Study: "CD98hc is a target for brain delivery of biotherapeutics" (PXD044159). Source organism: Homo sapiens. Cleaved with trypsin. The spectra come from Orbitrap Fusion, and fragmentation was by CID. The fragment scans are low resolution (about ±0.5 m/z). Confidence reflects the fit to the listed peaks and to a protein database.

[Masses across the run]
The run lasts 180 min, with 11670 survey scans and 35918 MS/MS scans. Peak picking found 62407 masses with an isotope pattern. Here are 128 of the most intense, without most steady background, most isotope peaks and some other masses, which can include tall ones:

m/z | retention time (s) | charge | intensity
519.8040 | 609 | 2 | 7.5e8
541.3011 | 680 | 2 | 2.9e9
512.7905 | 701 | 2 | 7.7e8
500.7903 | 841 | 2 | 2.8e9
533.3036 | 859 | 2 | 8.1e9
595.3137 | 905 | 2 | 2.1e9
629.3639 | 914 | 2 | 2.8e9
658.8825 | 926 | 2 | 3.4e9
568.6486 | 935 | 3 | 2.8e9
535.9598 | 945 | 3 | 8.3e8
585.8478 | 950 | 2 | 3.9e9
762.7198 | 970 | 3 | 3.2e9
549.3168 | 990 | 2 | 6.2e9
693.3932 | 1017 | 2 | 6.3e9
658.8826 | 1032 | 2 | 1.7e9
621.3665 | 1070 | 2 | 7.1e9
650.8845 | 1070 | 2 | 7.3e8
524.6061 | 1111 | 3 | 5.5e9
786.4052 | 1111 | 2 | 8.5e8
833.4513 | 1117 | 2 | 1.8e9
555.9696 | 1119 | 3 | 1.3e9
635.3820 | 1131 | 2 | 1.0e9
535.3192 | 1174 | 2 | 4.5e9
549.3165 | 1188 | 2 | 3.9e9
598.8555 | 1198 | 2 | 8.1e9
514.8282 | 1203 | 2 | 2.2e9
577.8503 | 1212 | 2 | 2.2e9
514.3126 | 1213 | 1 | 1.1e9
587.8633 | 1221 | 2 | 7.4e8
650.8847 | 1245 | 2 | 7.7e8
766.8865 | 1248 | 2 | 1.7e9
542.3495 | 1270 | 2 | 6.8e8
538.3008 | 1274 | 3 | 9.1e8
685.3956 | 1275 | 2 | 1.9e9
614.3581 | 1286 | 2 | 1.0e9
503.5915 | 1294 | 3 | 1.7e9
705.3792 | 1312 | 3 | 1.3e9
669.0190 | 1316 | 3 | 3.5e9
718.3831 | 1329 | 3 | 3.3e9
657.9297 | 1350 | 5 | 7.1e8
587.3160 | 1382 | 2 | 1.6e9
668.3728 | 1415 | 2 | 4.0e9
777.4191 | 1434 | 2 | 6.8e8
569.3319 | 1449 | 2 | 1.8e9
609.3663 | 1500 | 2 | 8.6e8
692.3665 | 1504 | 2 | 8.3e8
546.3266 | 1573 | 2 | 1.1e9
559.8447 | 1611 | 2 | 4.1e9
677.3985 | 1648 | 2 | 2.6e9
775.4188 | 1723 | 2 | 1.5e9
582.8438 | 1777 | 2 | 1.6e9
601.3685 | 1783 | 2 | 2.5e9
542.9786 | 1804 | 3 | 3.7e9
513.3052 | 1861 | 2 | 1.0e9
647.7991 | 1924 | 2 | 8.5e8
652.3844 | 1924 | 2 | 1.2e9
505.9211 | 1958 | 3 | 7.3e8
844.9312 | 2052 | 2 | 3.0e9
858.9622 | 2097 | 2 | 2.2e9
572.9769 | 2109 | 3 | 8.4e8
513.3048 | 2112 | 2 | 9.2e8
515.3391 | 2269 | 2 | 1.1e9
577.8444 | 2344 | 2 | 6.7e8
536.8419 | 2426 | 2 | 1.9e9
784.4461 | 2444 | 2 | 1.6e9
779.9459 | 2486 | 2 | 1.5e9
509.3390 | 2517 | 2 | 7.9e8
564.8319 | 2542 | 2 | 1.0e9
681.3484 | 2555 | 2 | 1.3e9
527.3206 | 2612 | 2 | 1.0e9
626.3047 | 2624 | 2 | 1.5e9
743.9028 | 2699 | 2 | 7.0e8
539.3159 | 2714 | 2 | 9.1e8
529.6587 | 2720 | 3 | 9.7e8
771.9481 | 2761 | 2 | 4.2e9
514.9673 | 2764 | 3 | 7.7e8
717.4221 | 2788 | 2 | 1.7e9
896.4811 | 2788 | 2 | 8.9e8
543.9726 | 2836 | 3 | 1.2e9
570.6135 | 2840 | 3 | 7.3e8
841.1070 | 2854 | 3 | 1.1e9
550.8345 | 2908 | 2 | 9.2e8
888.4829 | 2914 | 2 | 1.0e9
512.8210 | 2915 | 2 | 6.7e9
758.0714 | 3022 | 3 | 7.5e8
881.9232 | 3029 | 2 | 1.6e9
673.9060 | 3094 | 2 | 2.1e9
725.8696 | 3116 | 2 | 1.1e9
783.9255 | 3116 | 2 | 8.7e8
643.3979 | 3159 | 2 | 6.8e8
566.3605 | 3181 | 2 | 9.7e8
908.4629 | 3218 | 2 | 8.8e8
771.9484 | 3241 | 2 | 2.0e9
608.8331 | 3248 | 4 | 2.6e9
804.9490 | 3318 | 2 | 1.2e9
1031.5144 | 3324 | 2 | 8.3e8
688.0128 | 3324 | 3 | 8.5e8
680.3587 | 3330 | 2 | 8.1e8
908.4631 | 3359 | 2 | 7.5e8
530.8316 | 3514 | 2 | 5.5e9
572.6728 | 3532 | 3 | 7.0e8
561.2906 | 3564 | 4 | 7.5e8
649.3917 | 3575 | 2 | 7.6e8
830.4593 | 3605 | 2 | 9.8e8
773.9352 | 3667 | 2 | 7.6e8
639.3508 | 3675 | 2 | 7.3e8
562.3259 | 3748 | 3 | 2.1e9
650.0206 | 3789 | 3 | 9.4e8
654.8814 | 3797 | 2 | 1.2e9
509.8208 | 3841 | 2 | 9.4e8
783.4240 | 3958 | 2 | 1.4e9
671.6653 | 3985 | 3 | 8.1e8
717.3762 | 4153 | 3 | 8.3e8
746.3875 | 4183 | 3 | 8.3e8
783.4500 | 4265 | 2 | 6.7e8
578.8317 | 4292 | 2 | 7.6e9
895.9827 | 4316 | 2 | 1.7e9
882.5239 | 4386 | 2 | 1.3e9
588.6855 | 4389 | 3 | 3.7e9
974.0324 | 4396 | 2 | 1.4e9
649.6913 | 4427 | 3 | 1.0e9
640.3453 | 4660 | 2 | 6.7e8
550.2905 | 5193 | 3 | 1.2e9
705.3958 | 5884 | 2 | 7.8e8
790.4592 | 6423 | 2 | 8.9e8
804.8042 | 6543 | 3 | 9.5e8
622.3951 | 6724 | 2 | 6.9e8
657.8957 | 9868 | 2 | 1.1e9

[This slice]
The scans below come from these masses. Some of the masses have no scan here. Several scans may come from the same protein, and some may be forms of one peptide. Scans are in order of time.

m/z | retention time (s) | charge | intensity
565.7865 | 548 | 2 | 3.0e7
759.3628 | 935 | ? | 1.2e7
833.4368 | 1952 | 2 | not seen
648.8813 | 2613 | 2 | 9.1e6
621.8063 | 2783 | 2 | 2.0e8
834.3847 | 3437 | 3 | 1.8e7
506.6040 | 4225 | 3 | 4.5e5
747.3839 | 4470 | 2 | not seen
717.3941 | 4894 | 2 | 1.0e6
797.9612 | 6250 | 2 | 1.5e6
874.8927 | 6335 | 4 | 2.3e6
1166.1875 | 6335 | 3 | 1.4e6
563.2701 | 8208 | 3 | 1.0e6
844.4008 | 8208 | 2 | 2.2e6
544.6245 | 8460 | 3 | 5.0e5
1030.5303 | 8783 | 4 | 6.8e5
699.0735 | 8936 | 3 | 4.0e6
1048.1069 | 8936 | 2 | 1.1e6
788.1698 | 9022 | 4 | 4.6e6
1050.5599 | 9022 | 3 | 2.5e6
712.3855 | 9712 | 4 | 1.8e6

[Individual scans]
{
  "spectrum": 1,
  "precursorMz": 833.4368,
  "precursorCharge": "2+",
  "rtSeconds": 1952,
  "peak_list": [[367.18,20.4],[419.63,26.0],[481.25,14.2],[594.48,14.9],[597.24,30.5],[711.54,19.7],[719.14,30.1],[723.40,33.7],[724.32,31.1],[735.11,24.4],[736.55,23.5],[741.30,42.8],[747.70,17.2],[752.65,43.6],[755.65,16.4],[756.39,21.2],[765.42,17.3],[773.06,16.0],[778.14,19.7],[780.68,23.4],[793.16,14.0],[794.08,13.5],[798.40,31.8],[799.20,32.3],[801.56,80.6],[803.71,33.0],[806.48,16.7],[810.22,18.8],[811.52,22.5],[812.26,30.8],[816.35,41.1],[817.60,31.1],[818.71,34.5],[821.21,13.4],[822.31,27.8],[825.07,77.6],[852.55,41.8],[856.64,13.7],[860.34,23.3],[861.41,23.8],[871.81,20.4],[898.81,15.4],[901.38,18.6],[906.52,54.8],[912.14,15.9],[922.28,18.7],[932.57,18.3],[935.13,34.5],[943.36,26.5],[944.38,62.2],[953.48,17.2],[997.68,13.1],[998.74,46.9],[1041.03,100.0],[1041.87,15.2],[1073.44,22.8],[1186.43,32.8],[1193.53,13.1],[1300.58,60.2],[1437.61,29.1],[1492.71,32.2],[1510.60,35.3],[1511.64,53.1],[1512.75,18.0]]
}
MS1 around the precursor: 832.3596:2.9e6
Possible peptides:
1. (+229.16)-HNLEHAFNVAER, probability 90%
Source protein: Spectrin beta chain, erythrocytic (SPTB, P11277)
Peak labels: {"806.48": "y7", "943.36": "y8", "367.18": "b1", "481.25": "b2", "594.48": "b3", "723.40": "b4", "860.34": "b5"}

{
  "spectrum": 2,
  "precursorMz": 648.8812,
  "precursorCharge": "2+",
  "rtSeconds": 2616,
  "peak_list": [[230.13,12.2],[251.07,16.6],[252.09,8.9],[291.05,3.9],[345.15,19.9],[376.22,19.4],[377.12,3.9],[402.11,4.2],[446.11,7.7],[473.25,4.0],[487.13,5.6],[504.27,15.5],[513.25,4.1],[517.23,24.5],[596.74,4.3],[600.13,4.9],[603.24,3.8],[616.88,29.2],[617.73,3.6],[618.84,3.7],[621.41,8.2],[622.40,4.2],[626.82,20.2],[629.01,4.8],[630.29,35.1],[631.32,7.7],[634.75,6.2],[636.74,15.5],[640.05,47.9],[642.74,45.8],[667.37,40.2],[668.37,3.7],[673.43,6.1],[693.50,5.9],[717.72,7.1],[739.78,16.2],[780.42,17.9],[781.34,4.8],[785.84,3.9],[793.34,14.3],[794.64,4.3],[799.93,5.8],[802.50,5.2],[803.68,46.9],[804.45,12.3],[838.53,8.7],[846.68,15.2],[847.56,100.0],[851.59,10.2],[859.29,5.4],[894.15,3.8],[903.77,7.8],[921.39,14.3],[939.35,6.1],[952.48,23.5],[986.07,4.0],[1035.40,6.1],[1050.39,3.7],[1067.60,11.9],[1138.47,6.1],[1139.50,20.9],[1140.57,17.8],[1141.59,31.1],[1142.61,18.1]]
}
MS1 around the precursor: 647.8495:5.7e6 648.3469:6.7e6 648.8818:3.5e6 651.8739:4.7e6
Possible peptides:
1. (+229.16)-DTAIYQK(+229.16), probability 99%
Source protein: Microtubule-associated protein 1A (MAP1A, P78559)
Peak labels: {"376.22": "y1", "504.27": "y2", "667.37": "y3", "780.42": "y4", "851.59": "y5", "952.48": "y6", "345.15": "b1", "446.11": "b2", "517.23": "b3", "630.29": "b4", "793.34": "b5", "921.39": "b6", "640.05": "parent-H2O(2+)", "377.12": "y1 isotope", "631.32": "b4 isotope", "668.37": "y3 isotope", "781.34": "y4 isotope"}

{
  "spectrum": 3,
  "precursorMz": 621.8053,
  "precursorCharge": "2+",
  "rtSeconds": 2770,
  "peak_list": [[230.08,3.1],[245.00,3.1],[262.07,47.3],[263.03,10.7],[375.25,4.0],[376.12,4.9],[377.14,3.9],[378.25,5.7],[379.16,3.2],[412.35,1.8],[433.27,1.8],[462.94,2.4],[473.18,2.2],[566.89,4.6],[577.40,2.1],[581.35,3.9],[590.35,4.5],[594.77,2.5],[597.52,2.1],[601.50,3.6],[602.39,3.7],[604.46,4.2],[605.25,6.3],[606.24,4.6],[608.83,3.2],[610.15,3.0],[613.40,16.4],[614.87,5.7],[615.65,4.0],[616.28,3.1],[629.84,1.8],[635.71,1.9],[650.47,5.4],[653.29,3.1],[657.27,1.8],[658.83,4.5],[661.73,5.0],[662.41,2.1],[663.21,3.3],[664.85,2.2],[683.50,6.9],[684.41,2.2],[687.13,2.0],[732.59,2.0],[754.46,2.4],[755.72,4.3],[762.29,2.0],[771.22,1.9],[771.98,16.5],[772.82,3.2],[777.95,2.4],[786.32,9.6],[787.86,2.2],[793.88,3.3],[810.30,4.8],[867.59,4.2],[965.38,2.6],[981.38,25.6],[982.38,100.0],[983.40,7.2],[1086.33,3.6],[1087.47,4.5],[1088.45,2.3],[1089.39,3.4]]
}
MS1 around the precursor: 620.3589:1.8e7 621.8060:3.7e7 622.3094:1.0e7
Possible peptides:
1. (+229.16)-GGNFGFGDSR, probability 90%
Source protein: Heterogeneous nuclear ribonucleoproteins A2/B1 (HNRNPA2B1, P22626)
Peak labels: {"262.07": "y2", "581.35": "y5", "605.25": "b4", "662.41": "b5", "981.38": "b8", "245.00": "y2-NH3", "577.40": "a4"}

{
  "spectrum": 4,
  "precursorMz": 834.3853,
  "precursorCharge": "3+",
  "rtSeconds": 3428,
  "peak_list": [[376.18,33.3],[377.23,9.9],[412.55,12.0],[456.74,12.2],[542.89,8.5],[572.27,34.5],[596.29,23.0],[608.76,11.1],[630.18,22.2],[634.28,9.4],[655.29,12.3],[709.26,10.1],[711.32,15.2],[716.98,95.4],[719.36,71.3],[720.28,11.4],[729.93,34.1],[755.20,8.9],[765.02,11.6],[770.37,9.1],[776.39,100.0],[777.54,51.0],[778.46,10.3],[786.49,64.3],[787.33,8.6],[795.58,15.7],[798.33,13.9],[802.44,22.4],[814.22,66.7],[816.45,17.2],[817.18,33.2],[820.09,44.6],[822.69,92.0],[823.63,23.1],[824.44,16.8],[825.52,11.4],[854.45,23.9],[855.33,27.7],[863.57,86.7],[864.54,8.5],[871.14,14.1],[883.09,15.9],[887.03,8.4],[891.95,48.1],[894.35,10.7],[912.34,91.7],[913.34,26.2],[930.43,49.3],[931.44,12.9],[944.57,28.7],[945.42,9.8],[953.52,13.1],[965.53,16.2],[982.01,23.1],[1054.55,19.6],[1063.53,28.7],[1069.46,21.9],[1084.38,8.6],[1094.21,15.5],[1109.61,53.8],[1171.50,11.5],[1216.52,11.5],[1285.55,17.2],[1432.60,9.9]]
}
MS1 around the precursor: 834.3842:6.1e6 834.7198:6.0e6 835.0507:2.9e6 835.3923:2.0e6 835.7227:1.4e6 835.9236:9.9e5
Possible peptides:
1. (+229.16)-GGGGNFGPGPGSNFR(+0.98)GGSDGYGSGR, probability 90%
Source protein: Heterogeneous nuclear ribonucleoproteins A2/B1 (HNRNPA2B1, P22626)
Peak labels: {"376.18": "y4", "596.29": "y6", "711.32": "y7", "798.33": "y8", "855.33": "y9", "912.34": "y10", "1069.46": "y11", "1216.52": "y12", "608.76": "y12(2+)", "709.26": "y14(2+)", "786.49": "y16(2+)", "863.57": "y18(2+)", "891.95": "y19(2+)", "965.53": "y20(2+)", "572.27": "b5", "719.36": "b6", "776.39": "b7", "930.43": "b9", "1084.38": "b11", "1171.50": "b12", "1285.55": "b13", "1432.60": "b14", "716.98": "b14(2+)", "795.58": "b15(2+)", "953.52": "b19(2+)", "982.01": "b20(2+)", "1063.53": "b21(2+)", "894.35": "y10-H2O", "854.45": "y18-H2O(2+)", "634.28": "b13-H2O(2+)", "887.03": "b18-H2O(2+)", "944.57": "b19-H2O(2+)", "1054.55": "b21-H2O(2+)", "377.23": "y4 isotope", "720.28": "b6 isotope", "777.54": "b7 isotope", "913.34": "y10 isotope", "931.44": "b9 isotope"}

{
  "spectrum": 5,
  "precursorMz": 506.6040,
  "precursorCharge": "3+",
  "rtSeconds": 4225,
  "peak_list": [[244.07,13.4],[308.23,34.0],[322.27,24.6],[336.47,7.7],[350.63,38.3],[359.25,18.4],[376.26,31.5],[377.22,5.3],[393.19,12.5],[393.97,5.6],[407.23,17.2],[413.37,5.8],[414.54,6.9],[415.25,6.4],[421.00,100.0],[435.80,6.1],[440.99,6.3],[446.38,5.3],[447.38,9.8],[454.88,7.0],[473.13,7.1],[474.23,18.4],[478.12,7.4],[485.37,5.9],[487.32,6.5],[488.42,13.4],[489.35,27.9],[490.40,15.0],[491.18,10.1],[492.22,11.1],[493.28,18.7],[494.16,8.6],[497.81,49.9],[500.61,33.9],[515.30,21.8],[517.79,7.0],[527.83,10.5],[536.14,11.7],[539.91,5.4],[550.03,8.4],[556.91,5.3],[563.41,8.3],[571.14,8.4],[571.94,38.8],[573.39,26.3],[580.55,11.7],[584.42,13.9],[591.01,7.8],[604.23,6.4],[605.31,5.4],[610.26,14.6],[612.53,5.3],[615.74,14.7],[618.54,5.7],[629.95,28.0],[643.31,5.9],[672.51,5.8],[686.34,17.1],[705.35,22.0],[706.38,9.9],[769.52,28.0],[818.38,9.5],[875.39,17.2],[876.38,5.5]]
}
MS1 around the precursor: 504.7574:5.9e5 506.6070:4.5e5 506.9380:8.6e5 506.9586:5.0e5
Possible peptides: not identified

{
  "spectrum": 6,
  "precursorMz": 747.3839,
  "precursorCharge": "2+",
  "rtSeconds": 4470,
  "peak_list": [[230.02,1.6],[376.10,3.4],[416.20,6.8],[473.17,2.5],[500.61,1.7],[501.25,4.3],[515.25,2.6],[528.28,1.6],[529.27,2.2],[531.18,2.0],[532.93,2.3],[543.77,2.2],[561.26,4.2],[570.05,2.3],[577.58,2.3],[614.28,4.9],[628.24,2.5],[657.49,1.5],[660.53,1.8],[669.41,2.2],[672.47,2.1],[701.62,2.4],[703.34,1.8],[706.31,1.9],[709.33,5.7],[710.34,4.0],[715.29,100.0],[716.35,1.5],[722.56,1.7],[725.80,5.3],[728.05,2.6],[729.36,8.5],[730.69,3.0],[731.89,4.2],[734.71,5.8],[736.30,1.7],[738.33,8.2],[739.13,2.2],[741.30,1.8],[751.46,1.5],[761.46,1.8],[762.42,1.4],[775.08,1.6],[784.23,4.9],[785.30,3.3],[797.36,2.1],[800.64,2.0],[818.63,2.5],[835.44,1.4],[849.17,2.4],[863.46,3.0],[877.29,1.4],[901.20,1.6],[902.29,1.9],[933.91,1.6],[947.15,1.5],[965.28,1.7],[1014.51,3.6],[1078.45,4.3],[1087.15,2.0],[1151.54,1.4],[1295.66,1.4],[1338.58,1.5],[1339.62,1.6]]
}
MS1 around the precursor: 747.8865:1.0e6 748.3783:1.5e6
Possible peptides:
1. (+229.16)-WISAM(+15.99)EDQLR, probability 90%
Source protein: Spectrin beta chain, erythrocytic (SPTB, P11277)
Peak labels: {"529.27": "b2", "669.41": "b4-H2O", "501.25": "a2", "738.33": "parent-H2O(2+)"}

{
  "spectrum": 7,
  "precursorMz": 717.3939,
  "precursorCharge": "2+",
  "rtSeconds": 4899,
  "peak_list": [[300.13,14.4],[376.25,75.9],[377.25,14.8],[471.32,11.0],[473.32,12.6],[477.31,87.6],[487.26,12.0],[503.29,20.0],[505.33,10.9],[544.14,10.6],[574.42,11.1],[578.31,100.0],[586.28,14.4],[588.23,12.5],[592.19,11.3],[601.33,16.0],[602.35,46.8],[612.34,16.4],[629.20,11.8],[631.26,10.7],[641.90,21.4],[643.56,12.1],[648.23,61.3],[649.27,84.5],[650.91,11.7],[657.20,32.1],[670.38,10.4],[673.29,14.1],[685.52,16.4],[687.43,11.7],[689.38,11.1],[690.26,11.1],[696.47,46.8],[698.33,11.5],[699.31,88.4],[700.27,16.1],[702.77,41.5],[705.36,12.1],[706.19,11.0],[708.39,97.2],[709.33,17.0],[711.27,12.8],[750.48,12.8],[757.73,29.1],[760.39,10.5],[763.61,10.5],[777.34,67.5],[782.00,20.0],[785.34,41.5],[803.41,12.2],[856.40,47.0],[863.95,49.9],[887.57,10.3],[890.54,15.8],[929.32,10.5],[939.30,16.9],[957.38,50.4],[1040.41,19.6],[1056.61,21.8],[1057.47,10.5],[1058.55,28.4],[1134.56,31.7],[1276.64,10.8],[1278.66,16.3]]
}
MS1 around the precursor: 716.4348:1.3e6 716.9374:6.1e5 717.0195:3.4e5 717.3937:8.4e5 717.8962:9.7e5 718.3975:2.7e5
Possible peptides:
1. LWDELQATTK(+229.16), probability 99%
Source protein: Spectrin beta chain, erythrocytic (SPTB, P11277)
Peak labels: {"376.25": "y1", "477.31": "y2", "578.31": "y3", "649.27": "y4", "777.34": "y5", "890.54": "y6", "1134.56": "y8", "300.13": "b2", "544.14": "b4", "657.20": "b5", "785.34": "b6", "856.40": "b7", "957.38": "b8", "1058.55": "b9", "760.39": "y5-NH3", "939.30": "b8-H2O", "1040.41": "b9-H2O", "708.39": "parent-H2O(2+)", "377.25": "y1 isotope"}

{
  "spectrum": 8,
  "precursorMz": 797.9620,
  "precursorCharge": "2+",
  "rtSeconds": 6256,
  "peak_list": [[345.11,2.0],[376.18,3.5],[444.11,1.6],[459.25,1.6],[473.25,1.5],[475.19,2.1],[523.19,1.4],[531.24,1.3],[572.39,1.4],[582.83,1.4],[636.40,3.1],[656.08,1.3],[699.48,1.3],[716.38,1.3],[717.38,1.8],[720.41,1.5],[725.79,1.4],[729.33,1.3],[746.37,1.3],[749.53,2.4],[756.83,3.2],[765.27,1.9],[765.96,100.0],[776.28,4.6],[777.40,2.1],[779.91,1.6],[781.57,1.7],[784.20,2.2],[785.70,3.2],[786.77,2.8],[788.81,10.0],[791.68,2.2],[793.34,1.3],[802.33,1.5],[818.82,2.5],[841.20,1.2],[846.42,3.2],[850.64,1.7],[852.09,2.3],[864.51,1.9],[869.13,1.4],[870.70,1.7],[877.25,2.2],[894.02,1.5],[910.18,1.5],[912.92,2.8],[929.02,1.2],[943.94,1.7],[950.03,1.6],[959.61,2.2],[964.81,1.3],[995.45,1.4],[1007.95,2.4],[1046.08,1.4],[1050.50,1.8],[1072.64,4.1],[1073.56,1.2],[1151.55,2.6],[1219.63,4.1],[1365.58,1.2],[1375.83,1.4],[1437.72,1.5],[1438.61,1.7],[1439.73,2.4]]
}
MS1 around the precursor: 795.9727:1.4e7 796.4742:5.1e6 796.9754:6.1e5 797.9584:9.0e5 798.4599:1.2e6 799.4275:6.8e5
Possible peptides:
1. (+229.16)-DVSSVELLM(+15.99)K(+229.16), probability 90%
Source protein: Spectrin beta chain, erythrocytic (SPTB, P11277)
Peak labels: {"376.18": "y1", "636.40": "y3", "749.53": "y4", "1151.55": "y8", "846.42": "b6", "1072.64": "b8", "1219.63": "b9", "788.81": "parent-H2O(2+)", "1073.56": "b8 isotope"}

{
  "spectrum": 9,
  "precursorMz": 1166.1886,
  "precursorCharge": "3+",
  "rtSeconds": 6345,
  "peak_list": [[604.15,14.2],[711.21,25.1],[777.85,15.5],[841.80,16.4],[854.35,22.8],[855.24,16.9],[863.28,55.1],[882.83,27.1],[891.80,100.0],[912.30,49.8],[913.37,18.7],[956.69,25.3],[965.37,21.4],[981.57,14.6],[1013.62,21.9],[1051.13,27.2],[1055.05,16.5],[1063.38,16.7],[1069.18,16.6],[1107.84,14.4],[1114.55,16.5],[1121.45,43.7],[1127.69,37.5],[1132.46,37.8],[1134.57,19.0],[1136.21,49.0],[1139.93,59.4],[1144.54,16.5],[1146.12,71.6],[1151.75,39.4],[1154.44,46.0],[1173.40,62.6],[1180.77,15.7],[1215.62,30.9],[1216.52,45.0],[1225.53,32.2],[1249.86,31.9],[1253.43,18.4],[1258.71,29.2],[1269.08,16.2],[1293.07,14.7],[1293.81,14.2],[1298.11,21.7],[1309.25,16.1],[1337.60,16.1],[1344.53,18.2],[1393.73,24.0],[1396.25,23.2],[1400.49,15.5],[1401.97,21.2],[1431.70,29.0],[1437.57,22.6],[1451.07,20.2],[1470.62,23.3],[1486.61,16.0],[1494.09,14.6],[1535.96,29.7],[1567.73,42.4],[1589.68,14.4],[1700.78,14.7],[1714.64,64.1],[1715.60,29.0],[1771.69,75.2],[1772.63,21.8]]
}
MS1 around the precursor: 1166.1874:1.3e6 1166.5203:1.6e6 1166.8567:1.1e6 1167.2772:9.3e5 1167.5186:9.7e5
Possible peptides:
1. (+229.16)-GGNFGFGDSRGGGGNFGPGPGSN(+0.98)FRGGSDGYGSGR as its M+1 isotope, probability 70%
2. (+229.16)-GGNFGFGDSRGGGGN(+0.98)FGPGPGSNFRGGSDGYGSGR as its M+1 isotope, probability 5%
Source protein: Heterogeneous nuclear ribonucleoproteins A2/B1 (HNRNPA2B1, P22626), if the peptide is right
Peak labels for the first candidate: {"711.21": "y7", "912.30": "y10", "1215.62": "y12", "863.28": "y18(2+)", "891.80": "y19(2+)", "965.37": "y20(2+)", "1051.13": "y22(2+)", "1136.21": "y25(2+)", "1344.53": "y29(2+)", "981.57": "b8", "1293.07": "b25(2+)", "1451.07": "b29(2+)", "1589.68": "b32(2+)", "1400.49": "y14-NH3", "1013.62": "y32(3+) or y21-H2O(2+)", "1107.84": "y24(2+) or b34(3+)", "913.37": "y10 isotope"}

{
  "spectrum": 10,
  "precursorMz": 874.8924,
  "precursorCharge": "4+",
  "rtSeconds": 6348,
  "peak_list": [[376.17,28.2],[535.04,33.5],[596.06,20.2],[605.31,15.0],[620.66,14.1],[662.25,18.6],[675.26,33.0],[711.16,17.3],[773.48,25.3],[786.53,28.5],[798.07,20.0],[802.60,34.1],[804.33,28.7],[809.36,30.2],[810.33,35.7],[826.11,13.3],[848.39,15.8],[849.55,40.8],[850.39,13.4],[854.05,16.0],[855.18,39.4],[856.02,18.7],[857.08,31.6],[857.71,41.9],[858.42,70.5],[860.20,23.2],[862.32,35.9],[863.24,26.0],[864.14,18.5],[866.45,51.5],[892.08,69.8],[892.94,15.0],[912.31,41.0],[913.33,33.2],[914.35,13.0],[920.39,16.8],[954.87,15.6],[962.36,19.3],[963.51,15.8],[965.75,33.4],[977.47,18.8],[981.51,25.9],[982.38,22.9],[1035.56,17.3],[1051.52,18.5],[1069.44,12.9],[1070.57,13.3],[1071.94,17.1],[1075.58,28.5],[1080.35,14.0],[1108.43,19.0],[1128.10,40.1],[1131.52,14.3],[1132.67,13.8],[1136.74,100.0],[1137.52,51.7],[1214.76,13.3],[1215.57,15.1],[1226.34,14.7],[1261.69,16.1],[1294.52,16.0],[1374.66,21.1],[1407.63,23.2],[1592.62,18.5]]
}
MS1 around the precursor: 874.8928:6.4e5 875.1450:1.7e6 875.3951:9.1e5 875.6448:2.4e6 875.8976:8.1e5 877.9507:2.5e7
Possible peptides:
1. (+229.16)-GGNFGFGDSRGGGGNFGPGPGSN(+0.98)FRGGSDGYGSGR as its M+1 isotope, probability 85%
Source protein: Heterogeneous nuclear ribonucleoproteins A2/B1 (HNRNPA2B1, P22626)
Peak labels: {"376.17": "y4", "711.16": "y7", "855.18": "y9", "912.31": "y10", "1215.57": "y12", "786.53": "y16(2+)", "892.08": "y19(2+)", "965.75": "y20(2+)", "1108.43": "y24(2+)", "1136.74": "y25(2+)", "810.33": "y26(3+)", "605.31": "b4", "662.25": "b5", "809.36": "b6", "866.45": "b7", "981.51": "b8", "857.71": "b16(2+)", "862.32": "b25(3+)", "848.39": "b7-H2O", "1070.57": "y23-H2O(2+) or y34(3+)", "1214.76": "y26(2+) or b24(2+)", "856.02": "y9 isotope"}

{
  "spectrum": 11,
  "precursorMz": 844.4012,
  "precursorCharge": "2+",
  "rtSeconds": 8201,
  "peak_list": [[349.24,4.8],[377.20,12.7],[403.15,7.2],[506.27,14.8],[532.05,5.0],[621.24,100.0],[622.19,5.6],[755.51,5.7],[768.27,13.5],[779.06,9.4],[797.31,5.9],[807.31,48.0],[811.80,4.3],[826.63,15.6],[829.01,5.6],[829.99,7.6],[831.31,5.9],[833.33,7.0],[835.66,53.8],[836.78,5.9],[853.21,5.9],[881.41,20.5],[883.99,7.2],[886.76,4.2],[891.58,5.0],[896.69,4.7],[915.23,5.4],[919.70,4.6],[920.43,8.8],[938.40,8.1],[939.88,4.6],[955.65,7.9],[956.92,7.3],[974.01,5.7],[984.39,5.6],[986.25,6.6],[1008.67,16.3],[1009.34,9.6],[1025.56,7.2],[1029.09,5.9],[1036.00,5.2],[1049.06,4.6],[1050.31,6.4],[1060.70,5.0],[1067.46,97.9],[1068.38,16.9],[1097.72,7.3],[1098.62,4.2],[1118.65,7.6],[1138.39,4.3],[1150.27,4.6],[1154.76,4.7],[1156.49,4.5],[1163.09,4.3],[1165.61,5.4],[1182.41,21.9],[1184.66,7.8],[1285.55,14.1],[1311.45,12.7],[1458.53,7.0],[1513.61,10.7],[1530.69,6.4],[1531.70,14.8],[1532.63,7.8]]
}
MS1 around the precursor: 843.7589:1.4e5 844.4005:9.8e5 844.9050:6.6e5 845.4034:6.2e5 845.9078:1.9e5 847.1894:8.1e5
Possible peptides:
1. (+229.16)-FEDFLGSMENNR, probability 99%
Source protein: Spectrin beta chain, erythrocytic (SPTB, P11277)
Peak labels: {"403.15": "y3", "532.05": "y4", "807.31": "y7", "1067.46": "y9", "1182.41": "y10", "1311.45": "y11", "377.20": "b1", "506.27": "b2", "621.24": "b3", "768.27": "b4", "881.41": "b5", "938.40": "b6", "1025.56": "b7", "1156.49": "b8", "1285.55": "b9", "1513.61": "b11", "349.24": "a1", "920.43": "y8 or b6-H2O", "835.66": "parent-H2O(2+)", "622.19": "b3 isotope", "1068.38": "y9 isotope"}

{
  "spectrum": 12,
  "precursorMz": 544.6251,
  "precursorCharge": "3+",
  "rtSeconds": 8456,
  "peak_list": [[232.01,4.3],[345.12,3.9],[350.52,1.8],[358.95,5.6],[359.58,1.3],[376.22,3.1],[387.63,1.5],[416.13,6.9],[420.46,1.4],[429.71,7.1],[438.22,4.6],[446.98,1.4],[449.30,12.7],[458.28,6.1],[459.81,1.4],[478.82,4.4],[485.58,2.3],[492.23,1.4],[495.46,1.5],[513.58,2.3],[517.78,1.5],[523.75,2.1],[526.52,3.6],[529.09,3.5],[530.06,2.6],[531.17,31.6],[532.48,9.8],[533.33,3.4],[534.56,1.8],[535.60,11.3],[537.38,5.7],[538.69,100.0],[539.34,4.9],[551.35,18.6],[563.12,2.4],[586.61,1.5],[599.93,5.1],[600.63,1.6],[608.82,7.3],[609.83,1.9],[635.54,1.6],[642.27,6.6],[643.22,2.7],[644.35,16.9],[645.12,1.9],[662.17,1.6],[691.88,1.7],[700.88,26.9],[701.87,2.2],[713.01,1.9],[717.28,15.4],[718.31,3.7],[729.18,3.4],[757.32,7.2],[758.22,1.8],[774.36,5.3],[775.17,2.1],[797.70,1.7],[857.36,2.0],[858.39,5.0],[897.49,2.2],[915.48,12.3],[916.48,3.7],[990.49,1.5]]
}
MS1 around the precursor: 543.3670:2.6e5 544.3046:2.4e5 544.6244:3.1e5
Possible peptides:
1. (+229.16)-LEGLDTGWN(+0.98)ALGR, probability 98%
Source protein: Spectrin beta chain, erythrocytic (SPTB, P11277)
Peak labels: {"232.01": "y2", "345.12": "y3", "416.13": "y4", "531.17": "y5", "717.28": "y6", "774.36": "y7", "438.22": "y8(2+)", "642.27": "b4", "757.32": "b5", "858.39": "b6", "915.48": "b7", "458.28": "b7(2+)", "551.35": "b8(2+)", "608.82": "b9(2+)", "644.35": "b10(2+)", "700.88": "b11(2+)", "857.36": "y8-H2O", "449.30": "b7-H2O(2+)", "538.69": "parent-H2O(3+)", "643.22": "b4 isotope", "718.31": "y6 isotope", "758.22": "b5 isotope", "775.17": "y7 isotope", "916.48": "b7 isotope"}

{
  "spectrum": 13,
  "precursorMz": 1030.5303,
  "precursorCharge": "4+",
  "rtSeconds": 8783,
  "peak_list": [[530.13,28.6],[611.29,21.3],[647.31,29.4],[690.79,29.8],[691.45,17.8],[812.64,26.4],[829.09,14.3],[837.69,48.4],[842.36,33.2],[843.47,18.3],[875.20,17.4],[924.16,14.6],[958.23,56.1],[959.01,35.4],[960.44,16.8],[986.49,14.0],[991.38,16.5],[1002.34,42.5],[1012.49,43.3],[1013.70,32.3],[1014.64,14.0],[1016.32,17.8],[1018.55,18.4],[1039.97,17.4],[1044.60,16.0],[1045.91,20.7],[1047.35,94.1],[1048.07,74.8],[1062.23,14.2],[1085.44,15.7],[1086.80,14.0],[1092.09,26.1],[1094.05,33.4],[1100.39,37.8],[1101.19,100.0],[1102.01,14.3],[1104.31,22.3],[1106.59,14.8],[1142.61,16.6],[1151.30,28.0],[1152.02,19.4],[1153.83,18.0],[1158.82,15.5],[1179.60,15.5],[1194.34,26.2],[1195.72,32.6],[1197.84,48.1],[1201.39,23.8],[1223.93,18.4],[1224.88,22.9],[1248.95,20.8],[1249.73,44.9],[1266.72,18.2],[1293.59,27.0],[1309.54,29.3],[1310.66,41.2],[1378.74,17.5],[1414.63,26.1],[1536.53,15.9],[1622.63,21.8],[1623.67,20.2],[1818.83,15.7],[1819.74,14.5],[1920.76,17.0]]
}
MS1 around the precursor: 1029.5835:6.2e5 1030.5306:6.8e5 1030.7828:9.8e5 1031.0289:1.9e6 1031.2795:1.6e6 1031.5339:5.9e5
Possible peptides:
1. (+229.16)-AMVADNSLYDPESPVTPSTPGSPPVSPGPLSPGGTPGK(+229.16), probability 90%
Source protein: RELT-like protein 1 (RELL1, Q8IUW5)
Peak labels: {"530.13": "y3", "842.36": "y7", "1293.59": "y12", "647.31": "y12(2+)", "690.79": "y13(2+)", "837.69": "y16(2+)", "958.23": "y19(2+)", "1100.39": "y22(2+)", "1248.95": "y25(2+)", "1194.34": "b9", "1309.54": "b10", "1622.63": "b13", "1818.83": "b15", "960.44": "b16(2+)", "1152.02": "b20(2+)", "1223.93": "b22(2+)", "1094.05": "b19-H2O(2+)", "1142.61": "b20-H2O(2+) or y23-NH3(2+)", "843.47": "y7 isotope", "1623.67": "b13 isotope", "1819.74": "b15 isotope"}

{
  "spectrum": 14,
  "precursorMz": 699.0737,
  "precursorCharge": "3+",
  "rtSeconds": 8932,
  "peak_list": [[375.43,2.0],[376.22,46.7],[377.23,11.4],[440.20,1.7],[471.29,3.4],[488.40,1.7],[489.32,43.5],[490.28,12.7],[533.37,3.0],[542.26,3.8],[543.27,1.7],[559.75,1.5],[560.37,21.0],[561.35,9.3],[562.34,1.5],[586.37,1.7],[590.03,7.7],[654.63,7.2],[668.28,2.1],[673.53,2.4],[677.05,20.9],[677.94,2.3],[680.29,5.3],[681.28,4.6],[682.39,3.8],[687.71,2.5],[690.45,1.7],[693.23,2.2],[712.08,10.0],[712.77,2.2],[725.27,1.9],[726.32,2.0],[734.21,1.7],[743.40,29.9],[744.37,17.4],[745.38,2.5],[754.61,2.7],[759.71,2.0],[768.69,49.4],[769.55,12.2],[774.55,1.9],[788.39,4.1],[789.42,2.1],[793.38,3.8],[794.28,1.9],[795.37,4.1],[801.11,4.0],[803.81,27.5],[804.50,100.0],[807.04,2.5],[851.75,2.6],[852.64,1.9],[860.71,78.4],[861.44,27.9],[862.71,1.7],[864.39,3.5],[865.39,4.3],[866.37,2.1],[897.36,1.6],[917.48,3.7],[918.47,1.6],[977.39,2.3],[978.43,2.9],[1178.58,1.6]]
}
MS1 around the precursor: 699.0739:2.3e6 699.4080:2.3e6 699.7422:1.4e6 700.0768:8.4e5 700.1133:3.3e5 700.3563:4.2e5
Possible peptides:
1. (+229.16)-SPESLPGPALEDIAIK(+229.16), probability 99%
Source protein: Microtubule-associated protein 1A (MAP1A, P78559)
Peak labels: {"376.22": "y1", "489.32": "y2", "560.37": "y3", "673.53": "y4", "788.39": "y5", "917.48": "y6", "677.05": "y11(2+)", "743.40": "b5", "533.37": "b9(2+)", "590.03": "b10(2+)", "712.08": "b12(2+)", "768.69": "b13(2+)", "803.81": "b14(2+)", "860.71": "b15(2+)", "471.29": "y2-H2O", "377.23": "y1 isotope", "490.28": "y2 isotope", "561.35": "y3 isotope", "744.37": "b5 isotope", "789.42": "y5 isotope", "918.47": "y6 isotope"}

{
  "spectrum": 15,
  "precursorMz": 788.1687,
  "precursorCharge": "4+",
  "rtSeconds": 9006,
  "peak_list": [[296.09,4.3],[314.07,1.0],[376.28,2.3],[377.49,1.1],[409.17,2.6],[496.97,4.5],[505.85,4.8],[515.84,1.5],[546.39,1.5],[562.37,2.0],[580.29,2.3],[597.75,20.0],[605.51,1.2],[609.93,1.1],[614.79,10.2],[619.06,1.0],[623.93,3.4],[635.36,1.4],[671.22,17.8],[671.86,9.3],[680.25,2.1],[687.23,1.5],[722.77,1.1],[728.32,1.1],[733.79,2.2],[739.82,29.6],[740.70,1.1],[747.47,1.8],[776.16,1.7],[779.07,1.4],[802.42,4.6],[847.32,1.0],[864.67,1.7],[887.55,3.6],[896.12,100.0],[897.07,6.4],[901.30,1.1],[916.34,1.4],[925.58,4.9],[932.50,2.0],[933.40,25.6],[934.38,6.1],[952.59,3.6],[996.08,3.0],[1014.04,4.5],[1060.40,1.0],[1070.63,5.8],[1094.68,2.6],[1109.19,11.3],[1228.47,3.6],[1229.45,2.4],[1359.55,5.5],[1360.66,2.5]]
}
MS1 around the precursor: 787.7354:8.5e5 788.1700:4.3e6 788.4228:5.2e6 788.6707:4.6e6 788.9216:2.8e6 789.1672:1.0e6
Possible peptides:
1. (+229.16)-AVASEDMPESLPEAEQLLQQHAGIK(+229.16), probability 99%
Source protein: Spectrin beta chain, erythrocytic (SPTB, P11277)
Peak labels: {"376.28": "y1", "505.85": "y7(2+)", "896.12": "y14(2+)", "597.75": "y14(3+)", "952.59": "y15(2+)", "996.08": "y16(2+)", "1109.19": "y18(2+)", "739.82": "y18(3+)", "802.42": "b6", "933.40": "b7", "1359.55": "b11", "1014.04": "b17(2+)", "1070.63": "b18(2+)", "1228.47": "b10-H2O", "614.79": "b10-H2O(2+)", "934.38": "b7 isotope", "1229.45": "b10-H2O isotope", "1360.66": "b11 isotope"}

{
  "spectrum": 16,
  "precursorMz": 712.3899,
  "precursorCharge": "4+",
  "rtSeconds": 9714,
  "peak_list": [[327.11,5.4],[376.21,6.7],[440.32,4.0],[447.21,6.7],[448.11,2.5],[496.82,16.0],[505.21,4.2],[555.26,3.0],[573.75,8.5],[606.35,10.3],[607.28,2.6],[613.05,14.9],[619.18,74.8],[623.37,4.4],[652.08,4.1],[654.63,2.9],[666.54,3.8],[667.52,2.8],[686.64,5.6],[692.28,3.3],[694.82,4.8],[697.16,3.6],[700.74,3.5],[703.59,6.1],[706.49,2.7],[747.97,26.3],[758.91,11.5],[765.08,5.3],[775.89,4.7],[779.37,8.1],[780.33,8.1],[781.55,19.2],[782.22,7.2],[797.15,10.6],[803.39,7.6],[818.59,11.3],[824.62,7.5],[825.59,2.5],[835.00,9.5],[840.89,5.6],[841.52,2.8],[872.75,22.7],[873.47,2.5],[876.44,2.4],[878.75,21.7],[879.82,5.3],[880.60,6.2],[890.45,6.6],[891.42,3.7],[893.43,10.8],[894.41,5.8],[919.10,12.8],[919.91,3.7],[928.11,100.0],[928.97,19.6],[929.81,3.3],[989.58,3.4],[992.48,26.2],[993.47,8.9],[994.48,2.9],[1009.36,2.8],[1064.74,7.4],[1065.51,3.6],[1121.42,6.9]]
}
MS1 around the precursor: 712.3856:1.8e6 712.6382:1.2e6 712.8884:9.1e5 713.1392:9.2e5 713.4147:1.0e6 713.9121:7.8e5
Possible peptides:
1. NVLLDPQLVPGGGASEMAVAHALTEK(+229.16), probability 99%
Source protein: T-complex protein 1 subunit gamma (CCT3, P49368)
Peak labels: {"376.21": "y1", "505.21": "y2", "606.35": "y3", "928.11": "y17(2+)", "619.18": "y17(3+)", "878.75": "y24(3+)", "327.11": "b3", "440.32": "b4", "555.26": "b5", "893.43": "b8", "992.48": "b9", "496.82": "b9(2+)", "573.75": "b11(2+)", "919.10": "y17-H2O(2+)", "876.44": "b8-NH3", "607.28": "y3 isotope", "894.41": "b8 isotope", "993.47": "b9 isotope"}

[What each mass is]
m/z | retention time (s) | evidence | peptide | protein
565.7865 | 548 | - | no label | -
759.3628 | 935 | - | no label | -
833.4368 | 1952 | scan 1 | (+229.16)-HNLEHAFNVAER | SPTB
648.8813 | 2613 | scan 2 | (+229.16)-DTAIYQK(+229.16) | MAP1A
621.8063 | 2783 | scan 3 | (+229.16)-GGNFGFGDSR | HNRNPA2B1
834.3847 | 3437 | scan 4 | (+229.16)-GGGGNFGPGPGSNFR(+0.98)GGSDGYGSGR | HNRNPA2B1
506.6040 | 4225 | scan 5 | no label | -
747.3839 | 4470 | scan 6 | (+229.16)-WISAM(+15.99)EDQLR | SPTB
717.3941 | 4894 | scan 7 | LWDELQATTK(+229.16) | SPTB
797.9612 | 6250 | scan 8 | (+229.16)-DVSSVELLM(+15.99)K(+229.16) | SPTB
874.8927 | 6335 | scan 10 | (+229.16)-GGNFGFGDSRGGGGNFGPGPGSN(+0.98)FRGGSDGYGSGR as its M+1 isotope | HNRNPA2B1
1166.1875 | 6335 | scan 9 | (+229.16)-GGNFGFGDSRGGGGNFGPGPGSN(+0.98)FRGGSDGYGSGR as its M+1 isotope (uncertain) | HNRNPA2B1, if the peptide is right
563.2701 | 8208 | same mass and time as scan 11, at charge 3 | (+229.16)-FEDFLGSMENNR | SPTB
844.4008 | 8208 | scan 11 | (+229.16)-FEDFLGSMENNR | SPTB
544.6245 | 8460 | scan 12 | (+229.16)-LEGLDTGWN(+0.98)ALGR | SPTB
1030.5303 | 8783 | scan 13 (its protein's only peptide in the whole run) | (+229.16)-AMVADNSLYDPESPVTPSTPGSPPVSPGPLSPGGTPGK(+229.16) | RELL1 (rests on one peptide)
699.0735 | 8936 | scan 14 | (+229.16)-SPESLPGPALEDIAIK(+229.16) | MAP1A
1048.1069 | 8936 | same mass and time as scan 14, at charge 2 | (+229.16)-SPESLPGPALEDIAIK(+229.16) | MAP1A
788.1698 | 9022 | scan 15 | (+229.16)-AVASEDMPESLPEAEQLLQQHAGIK(+229.16) | SPTB
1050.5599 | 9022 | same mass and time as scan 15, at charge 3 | (+229.16)-AVASEDMPESLPEAEQLLQQHAGIK(+229.16) | SPTB
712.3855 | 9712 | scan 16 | NVLLDPQLVPGGGASEMAVAHALTEK(+229.16) | CCT3

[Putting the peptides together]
- Scans 1, 6, 7, 8, 11, 12 and 15: 7 peptides of Spectrin beta chain, erythrocytic (SPTB, P11277). These scans cover residues 232-243, 1083-1107, 1143-1155, 1210-1221, 1360-1369, 1394-1403 and 1934-1943 of its 2137 residues.
- Scans 2 and 14: 2 peptides of Microtubule-associated protein 1A (MAP1A, P78559). These scans cover residues 1326-1341 and 1384-1390 of its 2803 residues.
- Scans 3, 4 and 10: 3 peptides of Heterogeneous nuclear ribonucleoproteins A2/B1 (HNRNPA2B1, P22626). These scans cover residues 204-238 of its 353 residues. Scan 9 may belong here too.